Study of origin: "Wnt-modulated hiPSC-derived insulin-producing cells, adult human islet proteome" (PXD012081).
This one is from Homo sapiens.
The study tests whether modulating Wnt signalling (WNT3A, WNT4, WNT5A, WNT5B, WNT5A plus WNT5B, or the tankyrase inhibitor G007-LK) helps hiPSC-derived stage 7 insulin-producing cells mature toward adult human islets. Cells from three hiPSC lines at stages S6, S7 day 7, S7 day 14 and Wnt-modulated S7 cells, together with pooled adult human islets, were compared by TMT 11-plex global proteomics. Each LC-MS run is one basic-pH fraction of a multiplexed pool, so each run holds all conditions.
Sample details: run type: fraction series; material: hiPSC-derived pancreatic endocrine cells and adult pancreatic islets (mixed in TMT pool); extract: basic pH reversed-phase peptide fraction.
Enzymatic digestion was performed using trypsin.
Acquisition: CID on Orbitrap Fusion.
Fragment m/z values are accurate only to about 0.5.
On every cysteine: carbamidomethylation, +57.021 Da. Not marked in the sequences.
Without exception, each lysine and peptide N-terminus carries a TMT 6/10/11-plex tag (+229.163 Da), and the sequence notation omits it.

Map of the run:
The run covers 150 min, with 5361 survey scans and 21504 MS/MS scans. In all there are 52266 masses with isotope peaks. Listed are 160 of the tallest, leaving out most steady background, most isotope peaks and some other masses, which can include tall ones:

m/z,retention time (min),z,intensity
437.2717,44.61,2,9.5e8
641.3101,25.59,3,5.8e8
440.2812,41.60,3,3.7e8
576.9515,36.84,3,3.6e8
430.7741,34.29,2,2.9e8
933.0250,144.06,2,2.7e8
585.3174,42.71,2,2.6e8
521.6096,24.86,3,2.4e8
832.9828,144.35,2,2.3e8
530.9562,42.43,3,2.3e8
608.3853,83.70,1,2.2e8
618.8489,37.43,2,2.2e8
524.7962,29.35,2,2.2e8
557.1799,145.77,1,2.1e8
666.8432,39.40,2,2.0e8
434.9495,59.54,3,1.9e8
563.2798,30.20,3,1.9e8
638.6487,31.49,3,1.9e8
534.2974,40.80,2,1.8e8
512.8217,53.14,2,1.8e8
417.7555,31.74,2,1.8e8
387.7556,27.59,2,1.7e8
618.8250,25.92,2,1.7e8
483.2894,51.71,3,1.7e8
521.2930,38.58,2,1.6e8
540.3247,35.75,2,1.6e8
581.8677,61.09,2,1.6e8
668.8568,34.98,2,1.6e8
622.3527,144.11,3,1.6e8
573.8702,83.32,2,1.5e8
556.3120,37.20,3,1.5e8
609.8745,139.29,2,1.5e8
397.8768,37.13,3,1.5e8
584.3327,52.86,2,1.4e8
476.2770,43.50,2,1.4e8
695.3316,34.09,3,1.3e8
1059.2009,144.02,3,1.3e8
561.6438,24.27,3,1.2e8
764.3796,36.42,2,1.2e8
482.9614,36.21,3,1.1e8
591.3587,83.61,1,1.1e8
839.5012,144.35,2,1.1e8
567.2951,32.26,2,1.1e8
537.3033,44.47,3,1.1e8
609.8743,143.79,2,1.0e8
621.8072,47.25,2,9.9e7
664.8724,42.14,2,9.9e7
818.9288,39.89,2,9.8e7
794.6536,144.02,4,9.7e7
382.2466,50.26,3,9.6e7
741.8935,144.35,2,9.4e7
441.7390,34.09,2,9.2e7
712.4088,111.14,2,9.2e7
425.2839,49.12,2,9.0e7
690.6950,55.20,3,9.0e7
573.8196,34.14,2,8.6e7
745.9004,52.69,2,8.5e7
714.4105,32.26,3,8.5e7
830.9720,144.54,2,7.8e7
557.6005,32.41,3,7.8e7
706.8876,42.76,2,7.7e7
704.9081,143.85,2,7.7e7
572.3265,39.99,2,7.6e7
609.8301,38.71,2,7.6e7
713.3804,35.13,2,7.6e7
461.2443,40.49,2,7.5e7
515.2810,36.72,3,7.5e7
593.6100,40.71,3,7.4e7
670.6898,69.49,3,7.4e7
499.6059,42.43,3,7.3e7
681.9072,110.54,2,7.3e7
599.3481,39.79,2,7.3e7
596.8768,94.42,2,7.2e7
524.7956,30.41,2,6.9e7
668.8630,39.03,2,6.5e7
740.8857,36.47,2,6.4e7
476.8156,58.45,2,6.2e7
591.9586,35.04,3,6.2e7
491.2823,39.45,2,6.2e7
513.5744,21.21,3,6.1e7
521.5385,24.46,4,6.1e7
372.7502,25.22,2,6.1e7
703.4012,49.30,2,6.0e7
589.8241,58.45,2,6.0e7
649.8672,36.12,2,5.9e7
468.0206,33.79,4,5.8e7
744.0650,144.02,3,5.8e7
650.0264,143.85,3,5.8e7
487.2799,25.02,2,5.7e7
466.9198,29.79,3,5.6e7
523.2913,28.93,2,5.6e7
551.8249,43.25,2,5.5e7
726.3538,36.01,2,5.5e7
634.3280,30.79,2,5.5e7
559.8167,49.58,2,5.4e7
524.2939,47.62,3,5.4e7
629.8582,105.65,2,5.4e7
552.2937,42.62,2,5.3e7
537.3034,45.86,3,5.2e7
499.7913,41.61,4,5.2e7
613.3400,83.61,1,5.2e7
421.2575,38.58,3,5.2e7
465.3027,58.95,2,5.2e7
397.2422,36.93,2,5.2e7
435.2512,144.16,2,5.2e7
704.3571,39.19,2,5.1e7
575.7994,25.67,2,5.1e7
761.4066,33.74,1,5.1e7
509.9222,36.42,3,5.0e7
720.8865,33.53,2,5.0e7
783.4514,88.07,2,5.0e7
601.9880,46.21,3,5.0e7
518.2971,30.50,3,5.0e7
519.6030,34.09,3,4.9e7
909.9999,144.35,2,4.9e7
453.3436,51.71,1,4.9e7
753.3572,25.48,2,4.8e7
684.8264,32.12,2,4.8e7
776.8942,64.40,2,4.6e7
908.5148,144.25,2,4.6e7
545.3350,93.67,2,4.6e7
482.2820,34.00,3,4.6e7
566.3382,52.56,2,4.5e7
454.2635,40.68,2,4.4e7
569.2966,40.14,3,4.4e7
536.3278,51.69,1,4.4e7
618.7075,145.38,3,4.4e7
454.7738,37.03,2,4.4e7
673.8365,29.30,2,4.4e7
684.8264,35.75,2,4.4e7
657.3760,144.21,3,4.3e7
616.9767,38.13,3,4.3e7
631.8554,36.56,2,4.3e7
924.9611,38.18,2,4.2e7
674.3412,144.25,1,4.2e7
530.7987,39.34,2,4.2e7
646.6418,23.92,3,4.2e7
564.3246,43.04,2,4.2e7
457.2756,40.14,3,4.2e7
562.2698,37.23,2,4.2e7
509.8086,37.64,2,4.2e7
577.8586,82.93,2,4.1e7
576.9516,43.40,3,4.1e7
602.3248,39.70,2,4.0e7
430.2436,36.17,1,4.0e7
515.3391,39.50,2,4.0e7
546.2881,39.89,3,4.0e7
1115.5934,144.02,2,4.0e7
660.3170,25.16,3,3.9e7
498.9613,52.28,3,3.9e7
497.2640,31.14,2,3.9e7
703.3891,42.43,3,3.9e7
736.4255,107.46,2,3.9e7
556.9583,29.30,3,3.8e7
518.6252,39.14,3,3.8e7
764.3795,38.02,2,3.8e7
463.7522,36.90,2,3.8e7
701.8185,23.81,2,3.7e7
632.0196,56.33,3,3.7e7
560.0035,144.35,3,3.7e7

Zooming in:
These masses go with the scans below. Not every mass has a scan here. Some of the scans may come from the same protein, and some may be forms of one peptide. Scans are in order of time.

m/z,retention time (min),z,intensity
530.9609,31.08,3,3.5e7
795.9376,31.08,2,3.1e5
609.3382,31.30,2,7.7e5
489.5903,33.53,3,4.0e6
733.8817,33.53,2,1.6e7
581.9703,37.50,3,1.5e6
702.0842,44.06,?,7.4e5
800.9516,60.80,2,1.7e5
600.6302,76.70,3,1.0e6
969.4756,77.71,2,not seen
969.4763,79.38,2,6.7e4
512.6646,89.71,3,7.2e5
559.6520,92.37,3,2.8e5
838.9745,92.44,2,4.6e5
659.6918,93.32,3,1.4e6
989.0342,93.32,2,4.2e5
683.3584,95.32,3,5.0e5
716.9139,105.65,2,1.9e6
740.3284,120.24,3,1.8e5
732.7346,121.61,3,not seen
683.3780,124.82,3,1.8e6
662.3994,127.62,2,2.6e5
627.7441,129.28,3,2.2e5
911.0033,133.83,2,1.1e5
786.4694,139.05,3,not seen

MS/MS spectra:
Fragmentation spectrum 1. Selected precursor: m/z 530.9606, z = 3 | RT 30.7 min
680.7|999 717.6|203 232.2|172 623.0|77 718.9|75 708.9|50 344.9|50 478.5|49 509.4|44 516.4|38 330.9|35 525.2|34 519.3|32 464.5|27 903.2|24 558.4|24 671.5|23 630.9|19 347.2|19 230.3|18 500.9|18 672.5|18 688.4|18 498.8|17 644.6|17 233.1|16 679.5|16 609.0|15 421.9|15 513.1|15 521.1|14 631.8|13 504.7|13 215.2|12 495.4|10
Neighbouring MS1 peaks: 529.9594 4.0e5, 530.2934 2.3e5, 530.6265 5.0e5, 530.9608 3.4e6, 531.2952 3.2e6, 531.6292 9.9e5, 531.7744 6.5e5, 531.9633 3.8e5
Matched peaks:
232.2	y2
903.2	y8
330.9	b1
344.9	b2++
478.5	b5++
558.4	b6++
623.0	b7++
680.7	b8++
708.9	b9++
525.2	precursor-H2O+++
Best hit: TKPGICEN[Deamidated]GR
Conf.: 99%
Also possible: none found
Protein: Fibrillin-2 (FBN2, P35556) (or a close relative)

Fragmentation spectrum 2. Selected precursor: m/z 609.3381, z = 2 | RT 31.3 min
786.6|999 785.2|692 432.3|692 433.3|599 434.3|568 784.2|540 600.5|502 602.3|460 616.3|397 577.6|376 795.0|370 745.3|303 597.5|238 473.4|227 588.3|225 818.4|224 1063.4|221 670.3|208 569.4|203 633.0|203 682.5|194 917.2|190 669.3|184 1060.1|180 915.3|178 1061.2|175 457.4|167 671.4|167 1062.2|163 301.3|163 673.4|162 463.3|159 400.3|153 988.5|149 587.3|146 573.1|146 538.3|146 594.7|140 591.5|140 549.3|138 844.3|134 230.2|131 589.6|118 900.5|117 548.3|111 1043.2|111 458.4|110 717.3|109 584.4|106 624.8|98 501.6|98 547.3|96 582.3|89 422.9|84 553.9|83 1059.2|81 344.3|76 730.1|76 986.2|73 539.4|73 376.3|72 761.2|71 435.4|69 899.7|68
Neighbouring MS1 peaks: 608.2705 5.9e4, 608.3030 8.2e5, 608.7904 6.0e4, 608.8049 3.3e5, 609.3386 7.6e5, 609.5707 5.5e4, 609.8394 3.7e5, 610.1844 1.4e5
Matched peaks:
602.3	y6
717.3	y7
818.4	y8
301.3	b1
400.3	b2
616.3	b4
745.3	b5
588.3	a4
473.4	a3 or y5
600.5	precursor-H2O++
Best hit: AVTDEVAAGR
Conf.: 99%
Also possible: none found
Protein: Espin-like protein (ESPNL, Q6ZVH7)

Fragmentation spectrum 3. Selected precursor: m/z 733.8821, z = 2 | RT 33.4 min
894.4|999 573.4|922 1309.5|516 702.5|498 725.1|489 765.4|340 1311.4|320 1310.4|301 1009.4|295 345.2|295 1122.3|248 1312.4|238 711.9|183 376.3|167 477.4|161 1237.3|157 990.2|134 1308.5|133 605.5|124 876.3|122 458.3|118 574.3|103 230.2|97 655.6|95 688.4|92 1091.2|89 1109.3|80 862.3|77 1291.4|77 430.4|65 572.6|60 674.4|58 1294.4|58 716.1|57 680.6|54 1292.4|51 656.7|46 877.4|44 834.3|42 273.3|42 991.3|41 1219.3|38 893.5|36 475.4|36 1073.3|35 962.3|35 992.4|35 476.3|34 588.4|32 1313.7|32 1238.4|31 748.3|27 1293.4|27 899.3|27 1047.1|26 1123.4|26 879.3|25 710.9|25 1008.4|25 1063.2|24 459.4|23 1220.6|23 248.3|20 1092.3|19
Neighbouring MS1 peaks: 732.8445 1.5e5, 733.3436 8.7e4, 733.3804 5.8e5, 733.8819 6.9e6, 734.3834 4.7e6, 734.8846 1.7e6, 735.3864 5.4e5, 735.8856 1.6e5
Matched peaks:
376.3	y1
477.4	y2
605.5	y3
765.4	y4
894.4	y5
1009.4	y6
1122.3	y7
345.2	b1
458.3	b2
573.4	b3
702.5	b4
862.3	b5
588.4	y3-NH3
430.4	a2
674.4	a4
725.1	precursor-H2O++
574.3	b3 iso1
1123.4	y7 iso1
Best hit: DLDECQTK
Conf.: 99%
Also possible: none found
Protein: Fibrillin-2 (FBN2, P35556)

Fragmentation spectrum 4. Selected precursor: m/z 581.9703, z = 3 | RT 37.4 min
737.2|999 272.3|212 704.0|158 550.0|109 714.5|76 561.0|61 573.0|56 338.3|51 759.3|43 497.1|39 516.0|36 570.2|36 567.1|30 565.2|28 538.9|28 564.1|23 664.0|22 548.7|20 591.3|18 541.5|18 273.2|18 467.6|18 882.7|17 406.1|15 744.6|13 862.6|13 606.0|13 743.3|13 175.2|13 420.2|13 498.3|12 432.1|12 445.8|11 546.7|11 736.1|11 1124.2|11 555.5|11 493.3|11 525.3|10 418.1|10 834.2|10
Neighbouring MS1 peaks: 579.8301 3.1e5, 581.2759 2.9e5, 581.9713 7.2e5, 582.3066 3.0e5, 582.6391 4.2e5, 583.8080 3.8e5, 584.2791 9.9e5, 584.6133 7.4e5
Matched peaks:
272.3	y2
862.6	y8
516.0	y10++
714.5	b6
737.2	b14++
Best hit: ASGPGDPAPAGHLDPR
Conf.: 90%
Also possible: none found
Protein: Zinc finger protein 516 (ZNF516, Q92618)

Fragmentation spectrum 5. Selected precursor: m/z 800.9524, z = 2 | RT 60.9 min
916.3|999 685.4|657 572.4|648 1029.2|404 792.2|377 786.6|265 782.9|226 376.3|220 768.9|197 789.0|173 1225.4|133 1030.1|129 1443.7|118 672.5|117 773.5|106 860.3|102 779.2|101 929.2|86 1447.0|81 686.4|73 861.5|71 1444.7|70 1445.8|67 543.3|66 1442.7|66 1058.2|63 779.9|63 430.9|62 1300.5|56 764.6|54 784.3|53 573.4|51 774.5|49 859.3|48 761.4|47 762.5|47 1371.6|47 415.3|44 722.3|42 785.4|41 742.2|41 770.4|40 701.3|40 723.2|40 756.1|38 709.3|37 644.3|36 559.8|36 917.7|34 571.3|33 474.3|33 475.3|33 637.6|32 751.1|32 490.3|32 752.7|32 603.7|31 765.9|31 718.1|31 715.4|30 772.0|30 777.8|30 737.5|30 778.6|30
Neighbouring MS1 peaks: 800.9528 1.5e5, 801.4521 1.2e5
Matched peaks:
376.3	y1
572.4	y3
685.4	y4
929.2	y6
1300.5	y9
415.3	b2
543.3	b3
672.5	b4
916.3	b6
1029.2	b7
1225.4	b9
784.3	b5-NH3
644.3	a4
773.5	a5
792.2	precursor-H2O++
573.4	y3 iso1
686.4	y4 iso1
1030.1	b7 iso1
Best hit: ANQEEDIPVK
Conf.: 99%
Also possible: none found
Protein: E3 ubiquitin-protein ligase SHPRH (SHPRH, Q149N8)

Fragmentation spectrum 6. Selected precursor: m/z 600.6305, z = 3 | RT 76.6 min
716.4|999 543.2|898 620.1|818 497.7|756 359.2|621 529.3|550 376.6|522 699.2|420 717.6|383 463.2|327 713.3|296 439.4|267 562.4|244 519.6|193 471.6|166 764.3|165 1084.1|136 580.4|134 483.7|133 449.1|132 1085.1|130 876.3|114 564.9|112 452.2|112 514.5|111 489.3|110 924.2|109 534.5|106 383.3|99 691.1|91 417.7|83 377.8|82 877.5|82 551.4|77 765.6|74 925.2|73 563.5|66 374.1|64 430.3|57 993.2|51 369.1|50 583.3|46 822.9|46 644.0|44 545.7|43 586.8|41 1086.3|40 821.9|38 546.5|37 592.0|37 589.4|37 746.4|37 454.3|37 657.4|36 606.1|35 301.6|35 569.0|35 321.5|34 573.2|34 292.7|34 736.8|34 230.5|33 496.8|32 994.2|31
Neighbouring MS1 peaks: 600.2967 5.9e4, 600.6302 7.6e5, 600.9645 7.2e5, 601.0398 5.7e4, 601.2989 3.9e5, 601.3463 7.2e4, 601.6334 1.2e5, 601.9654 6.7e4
Matched peaks:
376.6	y1
562.4	y2
716.4	y4
876.3	y5
644.0	y8++
514.5	b2
764.3	b4
924.2	b5
463.2	b5++
543.2	b6++
620.1	b8++
713.3	b9++
583.3	b3-H2O
746.4	b4-H2O
573.2	a3
359.2	y1-NH3 or y4++
377.8	y1 iso1
563.5	y2 iso1
717.6	y4 iso1
925.2	b5 iso1
Best hit: FHSYCCPGWK
Conf.: 99%
Also possible: none found
Protein: Fibrillin-2 (FBN2, P35556)

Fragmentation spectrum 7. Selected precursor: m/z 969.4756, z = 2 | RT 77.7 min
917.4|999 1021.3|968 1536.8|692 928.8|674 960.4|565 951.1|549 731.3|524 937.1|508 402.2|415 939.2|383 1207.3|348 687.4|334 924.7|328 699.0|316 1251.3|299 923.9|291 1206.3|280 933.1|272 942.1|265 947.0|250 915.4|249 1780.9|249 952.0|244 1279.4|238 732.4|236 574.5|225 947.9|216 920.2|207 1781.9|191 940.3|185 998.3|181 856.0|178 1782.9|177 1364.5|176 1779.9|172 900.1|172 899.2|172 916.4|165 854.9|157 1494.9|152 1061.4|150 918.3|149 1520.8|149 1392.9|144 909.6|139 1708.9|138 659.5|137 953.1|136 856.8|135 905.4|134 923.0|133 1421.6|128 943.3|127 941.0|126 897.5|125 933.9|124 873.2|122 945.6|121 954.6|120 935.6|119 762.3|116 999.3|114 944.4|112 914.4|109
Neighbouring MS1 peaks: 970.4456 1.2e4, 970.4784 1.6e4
Matched peaks:
687.4	y7
917.4	y9
1279.4	y12
1536.8	y15
402.2	b2
1021.3	b8
1251.3	b10
1364.5	b11
1421.6	b12
960.4	precursor-H2O++
918.3	y9 iso1
Best hit: GDGSLSCN[Deamidated]TEIGVGVSR
Conf.: 99%
Also possible: none found
Protein: Fibrillin-2 (FBN2, P35556)

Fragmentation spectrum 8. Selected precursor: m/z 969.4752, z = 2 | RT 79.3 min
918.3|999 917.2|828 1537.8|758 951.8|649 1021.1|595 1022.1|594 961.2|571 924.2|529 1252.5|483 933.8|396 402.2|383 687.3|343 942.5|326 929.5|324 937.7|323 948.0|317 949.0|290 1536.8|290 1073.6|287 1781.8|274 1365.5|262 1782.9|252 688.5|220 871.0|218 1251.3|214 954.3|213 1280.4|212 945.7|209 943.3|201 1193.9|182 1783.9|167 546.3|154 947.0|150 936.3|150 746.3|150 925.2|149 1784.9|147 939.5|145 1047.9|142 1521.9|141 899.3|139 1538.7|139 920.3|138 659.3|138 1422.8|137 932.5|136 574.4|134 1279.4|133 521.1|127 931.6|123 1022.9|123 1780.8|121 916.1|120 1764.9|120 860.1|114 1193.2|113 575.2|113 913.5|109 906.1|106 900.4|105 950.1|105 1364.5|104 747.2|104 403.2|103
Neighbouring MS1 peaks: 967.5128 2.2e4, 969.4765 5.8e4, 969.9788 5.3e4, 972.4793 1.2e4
The same precursor as scan 7, but 2 min later. Recurring here: scan 7's b2, b8, b10, b11, y7, y9, y12 and y15.
Matched peaks:
574.4	y6
687.3	y7
917.2	y9
1279.4	y12
1536.8	y15
402.2	b2
546.3	b4
659.3	b5
746.3	b6
906.1	b7
1021.1	b8
1251.3	b10
1364.5	b11
899.3	y9-H2O
961.2	precursor-NH3++
403.2	b2 iso1
Best hit: GDGSLSCN[Deamidated]TEIGVGVSR
Conf.: 99%
Also possible: none found
Protein: Fibrillin-2 (FBN2, P35556)

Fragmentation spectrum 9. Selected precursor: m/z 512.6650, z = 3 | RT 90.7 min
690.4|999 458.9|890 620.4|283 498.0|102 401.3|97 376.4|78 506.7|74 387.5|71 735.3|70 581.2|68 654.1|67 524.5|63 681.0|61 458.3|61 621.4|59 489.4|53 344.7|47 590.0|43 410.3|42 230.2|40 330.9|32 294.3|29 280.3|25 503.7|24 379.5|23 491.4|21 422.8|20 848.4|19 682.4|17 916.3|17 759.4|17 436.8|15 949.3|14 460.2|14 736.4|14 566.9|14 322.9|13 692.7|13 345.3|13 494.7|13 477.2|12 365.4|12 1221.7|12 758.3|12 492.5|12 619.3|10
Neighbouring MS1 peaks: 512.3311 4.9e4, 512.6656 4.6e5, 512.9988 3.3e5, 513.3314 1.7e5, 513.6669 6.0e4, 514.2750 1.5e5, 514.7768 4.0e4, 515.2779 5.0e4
Matched peaks:
376.4	y1
489.4	y2
620.4	y3
735.3	y4
294.3	b1++
344.7	b2++
401.3	b3++
458.9	b4++
524.5	b5++
581.2	b6++
506.7	precursor-H2O+++
621.4	y3 iso1
736.4	y4 iso1
Best hit: KTLDMIK
Conf.: 99%
Also possible: none found
Protein: Endoplasmin (HSP90B1, P14625) (or a close relative)

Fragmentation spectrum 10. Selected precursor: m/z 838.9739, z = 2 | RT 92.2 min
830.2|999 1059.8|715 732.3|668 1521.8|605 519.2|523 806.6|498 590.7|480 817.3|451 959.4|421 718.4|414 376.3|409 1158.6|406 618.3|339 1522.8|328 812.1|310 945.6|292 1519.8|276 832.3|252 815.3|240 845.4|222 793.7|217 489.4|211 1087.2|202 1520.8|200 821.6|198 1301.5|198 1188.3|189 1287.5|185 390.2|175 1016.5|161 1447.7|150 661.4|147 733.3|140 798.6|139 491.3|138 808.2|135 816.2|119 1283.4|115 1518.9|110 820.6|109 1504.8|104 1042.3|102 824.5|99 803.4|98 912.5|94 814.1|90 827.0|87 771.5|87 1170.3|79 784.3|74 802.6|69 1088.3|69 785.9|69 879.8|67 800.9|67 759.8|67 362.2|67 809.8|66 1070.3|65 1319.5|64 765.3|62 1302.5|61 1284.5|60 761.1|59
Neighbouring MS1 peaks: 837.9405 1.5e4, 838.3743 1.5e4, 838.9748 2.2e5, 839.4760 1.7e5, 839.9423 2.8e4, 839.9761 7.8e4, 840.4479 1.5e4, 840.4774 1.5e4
Matched peaks:
376.3	y1
489.4	y2
661.4	y4
718.4	y5
945.6	y7
1059.8	y8
1158.6	y9
390.2	b1
519.2	b2
618.3	b3
732.3	b4
845.4	b5
959.4	b6
1016.5	b7
362.2	a1
491.3	a2
830.2	precursor-H2O++
733.3	b4 iso1
Best hit: CEVNINGATLK
Conf.: 99%
Also possible: none found
Protein: Fibrillin-2 (FBN2, P35556)

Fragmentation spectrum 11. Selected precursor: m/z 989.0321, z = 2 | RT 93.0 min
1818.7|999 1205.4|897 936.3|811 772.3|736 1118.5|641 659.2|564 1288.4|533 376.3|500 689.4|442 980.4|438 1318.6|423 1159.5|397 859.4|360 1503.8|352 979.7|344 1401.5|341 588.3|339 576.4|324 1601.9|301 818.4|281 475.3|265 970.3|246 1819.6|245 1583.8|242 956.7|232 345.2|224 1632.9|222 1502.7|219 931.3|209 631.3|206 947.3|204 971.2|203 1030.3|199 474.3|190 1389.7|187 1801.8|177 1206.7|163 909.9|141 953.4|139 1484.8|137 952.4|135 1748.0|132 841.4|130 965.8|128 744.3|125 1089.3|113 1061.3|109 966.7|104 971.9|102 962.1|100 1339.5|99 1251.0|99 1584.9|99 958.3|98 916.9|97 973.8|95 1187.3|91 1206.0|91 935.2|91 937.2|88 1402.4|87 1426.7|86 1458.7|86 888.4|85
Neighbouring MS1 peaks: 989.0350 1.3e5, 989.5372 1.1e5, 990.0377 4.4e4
Matched peaks:
376.3	y1
475.3	y2
576.4	y3
689.4	y4
818.4	y5
947.3	y6
1118.5	y8
1205.4	y9
1318.6	y10
1389.7	y11
1503.8	y12
1632.9	y13
345.2	b1
474.3	b2
588.3	b3
659.2	b4
772.3	b5
859.4	b6
1030.3	b8
1159.5	b9
1288.4	b10
1401.5	b11
1502.7	b12
1601.9	b13
841.4	b6-H2O
1484.8	b12-H2O
1583.8	b13-H2O
631.3	a4
744.3	a5
888.4	a7
980.4	precursor-H2O++
1402.4	b11 iso1
1584.9	b13-H2O iso1
Best hit: DENALSGNEELTVK
Conf.: 99%
Also possible: none found
Protein: Endoplasmin (HSP90B1, P14625)

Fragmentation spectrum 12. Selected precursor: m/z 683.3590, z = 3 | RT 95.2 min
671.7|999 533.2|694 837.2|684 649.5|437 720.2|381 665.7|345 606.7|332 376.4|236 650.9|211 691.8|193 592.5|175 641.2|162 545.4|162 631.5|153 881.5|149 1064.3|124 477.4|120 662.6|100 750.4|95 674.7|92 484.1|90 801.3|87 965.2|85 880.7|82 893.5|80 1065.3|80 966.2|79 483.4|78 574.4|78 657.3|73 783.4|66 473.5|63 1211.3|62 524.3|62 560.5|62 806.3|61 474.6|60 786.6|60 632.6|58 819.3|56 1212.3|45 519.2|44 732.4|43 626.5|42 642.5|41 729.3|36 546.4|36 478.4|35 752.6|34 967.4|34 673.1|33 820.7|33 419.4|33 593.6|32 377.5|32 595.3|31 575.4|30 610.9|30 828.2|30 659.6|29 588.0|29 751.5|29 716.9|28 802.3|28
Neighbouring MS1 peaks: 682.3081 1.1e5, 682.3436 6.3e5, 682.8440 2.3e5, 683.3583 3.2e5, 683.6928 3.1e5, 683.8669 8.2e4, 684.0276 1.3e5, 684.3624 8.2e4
Matched peaks:
376.4	y1
477.4	y2
592.5	y3
649.5	y4
750.4	y5
752.6	y12++
881.5	y14++
545.4	b3
642.5	b4
483.4	b7++
533.2	b8++
786.6	b13++
837.2	b14++
574.4	y3-H2O
631.5	y4-H2O
732.4	y5-H2O
641.2	b10-H2O++
720.2	b12-H2O++
606.7	b9++ or y9++
377.5	y1 iso1
478.4	y2 iso1
546.4	b3 iso1
593.6	y3 iso1
632.6	y4-H2O iso1
751.5	y5 iso1
Best hit: GEEPPPEVFSTGDTK
Conf.: 99%
Also possible: none found
Protein: AT-rich interactive domain-containing protein 1B (ARID1B, Q8NFD5)

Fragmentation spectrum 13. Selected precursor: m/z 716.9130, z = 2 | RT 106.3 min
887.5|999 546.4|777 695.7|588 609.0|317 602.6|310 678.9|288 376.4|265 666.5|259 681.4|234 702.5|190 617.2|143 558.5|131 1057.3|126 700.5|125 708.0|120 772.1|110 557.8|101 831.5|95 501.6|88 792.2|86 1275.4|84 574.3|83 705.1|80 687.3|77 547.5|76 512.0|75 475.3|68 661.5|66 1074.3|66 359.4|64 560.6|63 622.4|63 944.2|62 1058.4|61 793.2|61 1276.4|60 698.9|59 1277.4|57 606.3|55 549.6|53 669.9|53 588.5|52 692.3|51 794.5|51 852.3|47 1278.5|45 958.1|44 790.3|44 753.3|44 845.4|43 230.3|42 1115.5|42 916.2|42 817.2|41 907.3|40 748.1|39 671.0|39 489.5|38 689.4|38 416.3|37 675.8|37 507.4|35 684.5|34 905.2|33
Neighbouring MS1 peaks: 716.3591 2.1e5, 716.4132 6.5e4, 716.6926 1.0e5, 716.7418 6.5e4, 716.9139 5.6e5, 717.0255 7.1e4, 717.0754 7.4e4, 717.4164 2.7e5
Matched peaks:
376.4	y1
489.5	y2
546.4	y3
661.5	y4
831.5	y6
416.3	b2
602.6	b3
887.5	b6
700.5	y5-H2O
574.3	a3
708.0	precursor-H2O++
547.5	y3 iso1
Best hit: EGWIGN[Deamidated]GIK
Conf.: 99%
Also possible: none found
Protein: Fibrillin-2 (FBN2, P35556)

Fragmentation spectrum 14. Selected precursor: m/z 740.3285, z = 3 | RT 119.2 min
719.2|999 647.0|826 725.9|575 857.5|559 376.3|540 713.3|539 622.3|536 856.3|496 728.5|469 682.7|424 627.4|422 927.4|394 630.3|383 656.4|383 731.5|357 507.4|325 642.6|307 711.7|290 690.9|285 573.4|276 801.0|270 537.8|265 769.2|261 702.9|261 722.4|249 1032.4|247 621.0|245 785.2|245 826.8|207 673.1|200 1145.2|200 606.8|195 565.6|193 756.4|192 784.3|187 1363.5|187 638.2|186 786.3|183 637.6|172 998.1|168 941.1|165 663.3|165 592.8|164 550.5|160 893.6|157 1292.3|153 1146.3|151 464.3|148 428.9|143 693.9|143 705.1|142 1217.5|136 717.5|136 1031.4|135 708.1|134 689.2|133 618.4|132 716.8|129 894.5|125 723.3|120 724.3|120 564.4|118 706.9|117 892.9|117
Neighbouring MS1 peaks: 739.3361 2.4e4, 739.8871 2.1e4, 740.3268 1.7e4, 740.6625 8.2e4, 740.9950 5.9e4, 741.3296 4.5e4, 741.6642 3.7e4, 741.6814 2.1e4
Matched peaks:
376.3	y1
507.4	y2
622.3	y3
769.2	y4
856.3	y5
428.9	y5++
927.4	y6
464.3	y6++
537.8	y7++
663.3	b3
573.4	b7++
1292.3	b8
647.0	b8++
1363.5	b9
682.7	b9++
725.9	b10++
564.4	b7-H2O++
716.8	b10-H2O++
Best hit: CLCYDGFM[Oxidation]ASM[Oxidation]DMK
Conf.: 95%
Also possible: none found
Protein: Fibrillin-2 (FBN2, P35556)

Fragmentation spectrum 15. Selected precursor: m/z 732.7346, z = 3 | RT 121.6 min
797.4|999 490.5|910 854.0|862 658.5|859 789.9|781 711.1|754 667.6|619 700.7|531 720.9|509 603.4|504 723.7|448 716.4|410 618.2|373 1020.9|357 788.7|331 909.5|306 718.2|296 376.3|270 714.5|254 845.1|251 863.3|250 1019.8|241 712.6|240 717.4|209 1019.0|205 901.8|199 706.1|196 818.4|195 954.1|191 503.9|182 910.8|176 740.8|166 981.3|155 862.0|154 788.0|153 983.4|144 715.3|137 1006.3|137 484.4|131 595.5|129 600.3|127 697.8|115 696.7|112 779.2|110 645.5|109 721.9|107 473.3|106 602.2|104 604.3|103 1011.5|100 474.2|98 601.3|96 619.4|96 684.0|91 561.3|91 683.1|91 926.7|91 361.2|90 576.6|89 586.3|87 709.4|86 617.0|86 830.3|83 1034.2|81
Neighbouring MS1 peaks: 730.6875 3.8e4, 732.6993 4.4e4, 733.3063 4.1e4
Matched peaks:
376.3	y1
490.5	y2
603.4	y3
716.4	y4
600.3	b3
617.0	b9++
667.6	b10++
740.8	b11++
797.4	b12++
854.0	b13++
473.3	y2-NH3
658.5	b10-H2O++
788.7	b12-H2O++
863.3	y13++ or y5
604.3	y3 iso1
717.4	y4 iso1
Best hit: ELQSSSEQNTFLINK
Conf.: 90%
Also possible: none found
Protein: Centrosomal protein of 83 kDa (CEP83, Q9Y592)

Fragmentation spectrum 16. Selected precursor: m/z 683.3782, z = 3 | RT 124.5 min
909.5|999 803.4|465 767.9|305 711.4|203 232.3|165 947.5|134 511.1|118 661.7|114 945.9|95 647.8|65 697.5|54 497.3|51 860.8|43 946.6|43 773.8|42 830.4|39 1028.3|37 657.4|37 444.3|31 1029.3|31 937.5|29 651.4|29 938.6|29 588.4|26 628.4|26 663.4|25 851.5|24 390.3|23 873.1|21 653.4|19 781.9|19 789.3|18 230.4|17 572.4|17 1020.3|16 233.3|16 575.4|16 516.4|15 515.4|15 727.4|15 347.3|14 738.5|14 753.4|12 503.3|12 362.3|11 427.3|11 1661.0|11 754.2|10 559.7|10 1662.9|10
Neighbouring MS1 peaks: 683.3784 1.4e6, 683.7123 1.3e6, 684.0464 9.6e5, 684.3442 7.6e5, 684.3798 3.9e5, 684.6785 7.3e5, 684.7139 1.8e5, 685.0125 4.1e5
Matched peaks:
232.3	y2
444.3	y4
628.4	y6
773.8	y12++
830.4	y13++
390.3	b1
663.4	b3
511.1	b4++
661.7	b7++
711.4	b8++
767.9	b9++
803.4	b10++
851.5	b11++
909.5	b12++
937.5	b13++
497.3	y5-H2O
Best hit: CICKPGFVLAPN[Deamidated]GR
Conf.: 99%
Also possible: none found
Protein: Fibrillin-2 (FBN2, P35556)

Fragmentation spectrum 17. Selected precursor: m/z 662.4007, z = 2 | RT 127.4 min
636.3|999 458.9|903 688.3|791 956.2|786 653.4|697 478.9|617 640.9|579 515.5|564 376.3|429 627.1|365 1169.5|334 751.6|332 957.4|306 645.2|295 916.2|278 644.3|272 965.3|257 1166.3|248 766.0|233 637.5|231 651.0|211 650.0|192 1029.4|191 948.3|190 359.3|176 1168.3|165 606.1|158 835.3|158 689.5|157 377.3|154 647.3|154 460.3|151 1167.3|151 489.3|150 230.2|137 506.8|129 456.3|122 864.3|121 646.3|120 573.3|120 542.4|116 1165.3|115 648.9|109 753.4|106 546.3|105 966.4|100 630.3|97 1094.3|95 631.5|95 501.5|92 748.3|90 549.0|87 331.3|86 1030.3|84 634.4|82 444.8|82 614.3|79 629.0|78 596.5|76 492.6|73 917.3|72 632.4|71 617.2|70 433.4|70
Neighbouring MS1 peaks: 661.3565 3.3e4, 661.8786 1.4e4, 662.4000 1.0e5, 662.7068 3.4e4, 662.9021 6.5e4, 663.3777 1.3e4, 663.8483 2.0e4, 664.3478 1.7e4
Matched peaks:
376.3	y1
489.3	y2
636.3	y3
751.6	y4
864.3	y5
965.3	y6
359.3	b1
460.3	b2
573.3	b3
688.3	b4
835.3	b5
948.3	b6
331.3	a1
653.4	precursor-H2O++
377.3	y1 iso1
637.5	y3 iso1
966.4	y6 iso1
Best hit: ETIDFLK
Conf.: 99%
Also possible: none found
Protein: Neuron navigator 1 (NAV1, Q8NEY1)

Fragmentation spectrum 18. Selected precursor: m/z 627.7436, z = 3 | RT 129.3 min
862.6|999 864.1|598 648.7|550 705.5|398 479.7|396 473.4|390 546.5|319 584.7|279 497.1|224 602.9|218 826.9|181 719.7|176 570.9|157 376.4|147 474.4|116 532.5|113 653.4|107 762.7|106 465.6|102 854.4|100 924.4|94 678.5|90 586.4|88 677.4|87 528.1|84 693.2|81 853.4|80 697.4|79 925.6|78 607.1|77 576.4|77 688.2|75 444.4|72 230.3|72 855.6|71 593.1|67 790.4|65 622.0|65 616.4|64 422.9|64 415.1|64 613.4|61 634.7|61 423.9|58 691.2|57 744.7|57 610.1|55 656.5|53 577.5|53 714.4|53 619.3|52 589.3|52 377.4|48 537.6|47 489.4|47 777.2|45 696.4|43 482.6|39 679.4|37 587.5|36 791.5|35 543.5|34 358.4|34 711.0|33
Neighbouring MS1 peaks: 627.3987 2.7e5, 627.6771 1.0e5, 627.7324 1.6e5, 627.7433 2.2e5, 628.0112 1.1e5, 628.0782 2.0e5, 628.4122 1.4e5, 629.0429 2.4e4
Matched peaks:
376.4	y1
473.4	y2
586.4	y3
714.4	y4
762.7	y9++
532.5	y10+++
479.7	b5++
528.1	b6++
584.7	b7++
648.7	b8++
377.4	y1 iso1
474.4	y2 iso1
587.5	y3 iso1
Best hit: GALKEPLQLPK
Conf.: 99%
Also possible: none found
Protein: Kalirin (KALRN, O60229)

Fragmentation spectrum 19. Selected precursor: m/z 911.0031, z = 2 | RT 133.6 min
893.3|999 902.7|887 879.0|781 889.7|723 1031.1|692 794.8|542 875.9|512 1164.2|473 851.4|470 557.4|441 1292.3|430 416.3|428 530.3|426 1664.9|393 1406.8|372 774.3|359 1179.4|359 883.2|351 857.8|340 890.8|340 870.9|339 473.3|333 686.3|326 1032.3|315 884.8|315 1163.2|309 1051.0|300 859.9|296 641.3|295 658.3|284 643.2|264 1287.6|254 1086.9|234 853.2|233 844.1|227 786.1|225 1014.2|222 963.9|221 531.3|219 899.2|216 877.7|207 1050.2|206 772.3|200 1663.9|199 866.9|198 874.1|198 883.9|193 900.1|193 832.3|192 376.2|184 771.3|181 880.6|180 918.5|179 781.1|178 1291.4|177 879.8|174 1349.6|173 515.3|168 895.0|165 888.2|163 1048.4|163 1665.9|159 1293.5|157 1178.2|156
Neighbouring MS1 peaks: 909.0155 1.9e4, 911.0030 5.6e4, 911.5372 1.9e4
Matched peaks:
376.2	y1
473.3	y2
530.3	y3
658.3	y4
771.3	y5
918.5	y6
416.3	b2
515.3	b3
643.2	b4
774.3	b5
1291.4	b9
641.3	y4-NH3
Best hit: ADVQMEFIQGPK
Conf.: 99%
Also possible: none found
Protein: Microtubule-associated protein 2 (MAP2, P11137)

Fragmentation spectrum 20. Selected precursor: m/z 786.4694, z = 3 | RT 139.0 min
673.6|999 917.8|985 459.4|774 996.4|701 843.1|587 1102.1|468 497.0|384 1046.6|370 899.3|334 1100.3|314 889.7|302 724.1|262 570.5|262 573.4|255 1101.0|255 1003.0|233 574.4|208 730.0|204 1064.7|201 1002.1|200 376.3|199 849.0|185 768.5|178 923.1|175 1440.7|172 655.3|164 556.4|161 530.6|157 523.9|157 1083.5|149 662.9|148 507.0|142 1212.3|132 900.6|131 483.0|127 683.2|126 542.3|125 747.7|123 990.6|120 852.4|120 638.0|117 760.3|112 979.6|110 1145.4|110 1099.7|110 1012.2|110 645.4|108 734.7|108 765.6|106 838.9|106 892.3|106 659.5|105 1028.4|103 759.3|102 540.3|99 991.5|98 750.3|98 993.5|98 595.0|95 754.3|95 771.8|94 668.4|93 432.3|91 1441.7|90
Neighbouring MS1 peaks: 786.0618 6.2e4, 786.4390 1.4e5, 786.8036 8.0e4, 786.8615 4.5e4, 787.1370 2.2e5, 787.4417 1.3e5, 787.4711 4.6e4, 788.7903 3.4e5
Matched peaks:
376.3	y1
917.8	y4
1046.6	y5
573.4	y6++
638.0	y7++
673.6	y8++
730.0	y9++
843.1	y11++
979.6	y14++
899.3	b7
507.0	b8++
1083.5	b9
542.3	b9++
1440.7	b12
900.6	y4-NH3
655.3	b5-H2O
459.4	a3
645.4	a5
1441.7	b12 iso1
Best hit: GLSSVPEIAEVEPSKK
Conf.: 99%
Also possible: none found
Protein: Microtubule-associated protein 2 (MAP2, P11137)

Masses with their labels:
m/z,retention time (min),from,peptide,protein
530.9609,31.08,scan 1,TKPGICEN[Deamidated]GR,FBN2 (or a close relative)
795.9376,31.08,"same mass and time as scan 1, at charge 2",TKPGICEN[Deamidated]GR,FBN2 (or a close relative)
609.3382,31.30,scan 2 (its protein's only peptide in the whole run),AVTDEVAAGR,ESPNL (rests on one peptide)
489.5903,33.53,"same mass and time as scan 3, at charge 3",DLDECQTK,FBN2
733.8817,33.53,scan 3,DLDECQTK,FBN2
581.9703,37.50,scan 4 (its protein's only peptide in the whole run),ASGPGDPAPAGHLDPR,ZNF516 (rests on one peptide)
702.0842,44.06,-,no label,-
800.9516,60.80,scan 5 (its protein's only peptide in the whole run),ANQEEDIPVK,SHPRH (rests on one peptide)
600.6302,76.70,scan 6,FHSYCCPGWK,FBN2
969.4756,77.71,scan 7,GDGSLSCN[Deamidated]TEIGVGVSR,FBN2
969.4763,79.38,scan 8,GDGSLSCN[Deamidated]TEIGVGVSR,FBN2
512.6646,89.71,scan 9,KTLDMIK,HSP90B1 (or a close relative)
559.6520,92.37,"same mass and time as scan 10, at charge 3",CEVNINGATLK,FBN2
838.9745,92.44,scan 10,CEVNINGATLK,FBN2
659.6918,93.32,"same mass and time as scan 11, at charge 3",DENALSGNEELTVK,HSP90B1
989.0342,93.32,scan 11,DENALSGNEELTVK,HSP90B1
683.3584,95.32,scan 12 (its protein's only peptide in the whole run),GEEPPPEVFSTGDTK,ARID1B (rests on one peptide)
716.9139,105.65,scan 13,EGWIGN[Deamidated]GIK,FBN2
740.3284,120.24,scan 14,CLCYDGFM[Oxidation]ASM[Oxidation]DMK,FBN2
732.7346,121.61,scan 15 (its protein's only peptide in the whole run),ELQSSSEQNTFLINK,CEP83 (rests on one peptide)
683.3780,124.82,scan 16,CICKPGFVLAPN[Deamidated]GR,FBN2
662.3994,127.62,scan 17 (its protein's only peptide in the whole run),ETIDFLK,NAV1 (rests on one peptide)
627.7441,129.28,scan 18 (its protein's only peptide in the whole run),GALKEPLQLPK,KALRN (rests on one peptide)
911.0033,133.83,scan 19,ADVQMEFIQGPK,MAP2
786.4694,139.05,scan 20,GLSSVPEIAEVEPSKK,MAP2

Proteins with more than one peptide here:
- Scans 1, 3, 6, 7, 8, 10, 13, 14 and 16: 8 peptides of Fibrillin-2 (FBN2, P35556). These scans cover residues 93-102, 641-654, 907-917, 1308-1321, 1397-1405, 1587-1603, 2344-2353 and 2532-2539 of its 2912 residues. 1 of the peptides could also come from a close relative.
- Scans 9 and 11: 2 peptides of Endoplasmin (HSP90B1, P14625). These scans cover residues 122-135 and 467-473 of its 803 residues. 1 of the peptides could also come from a close relative.
- Scans 19 and 20: 2 peptides of Microtubule-associated protein 2 (MAP2, P11137). These scans cover residues 1018-1033 and 1190-1201 of its 1827 residues.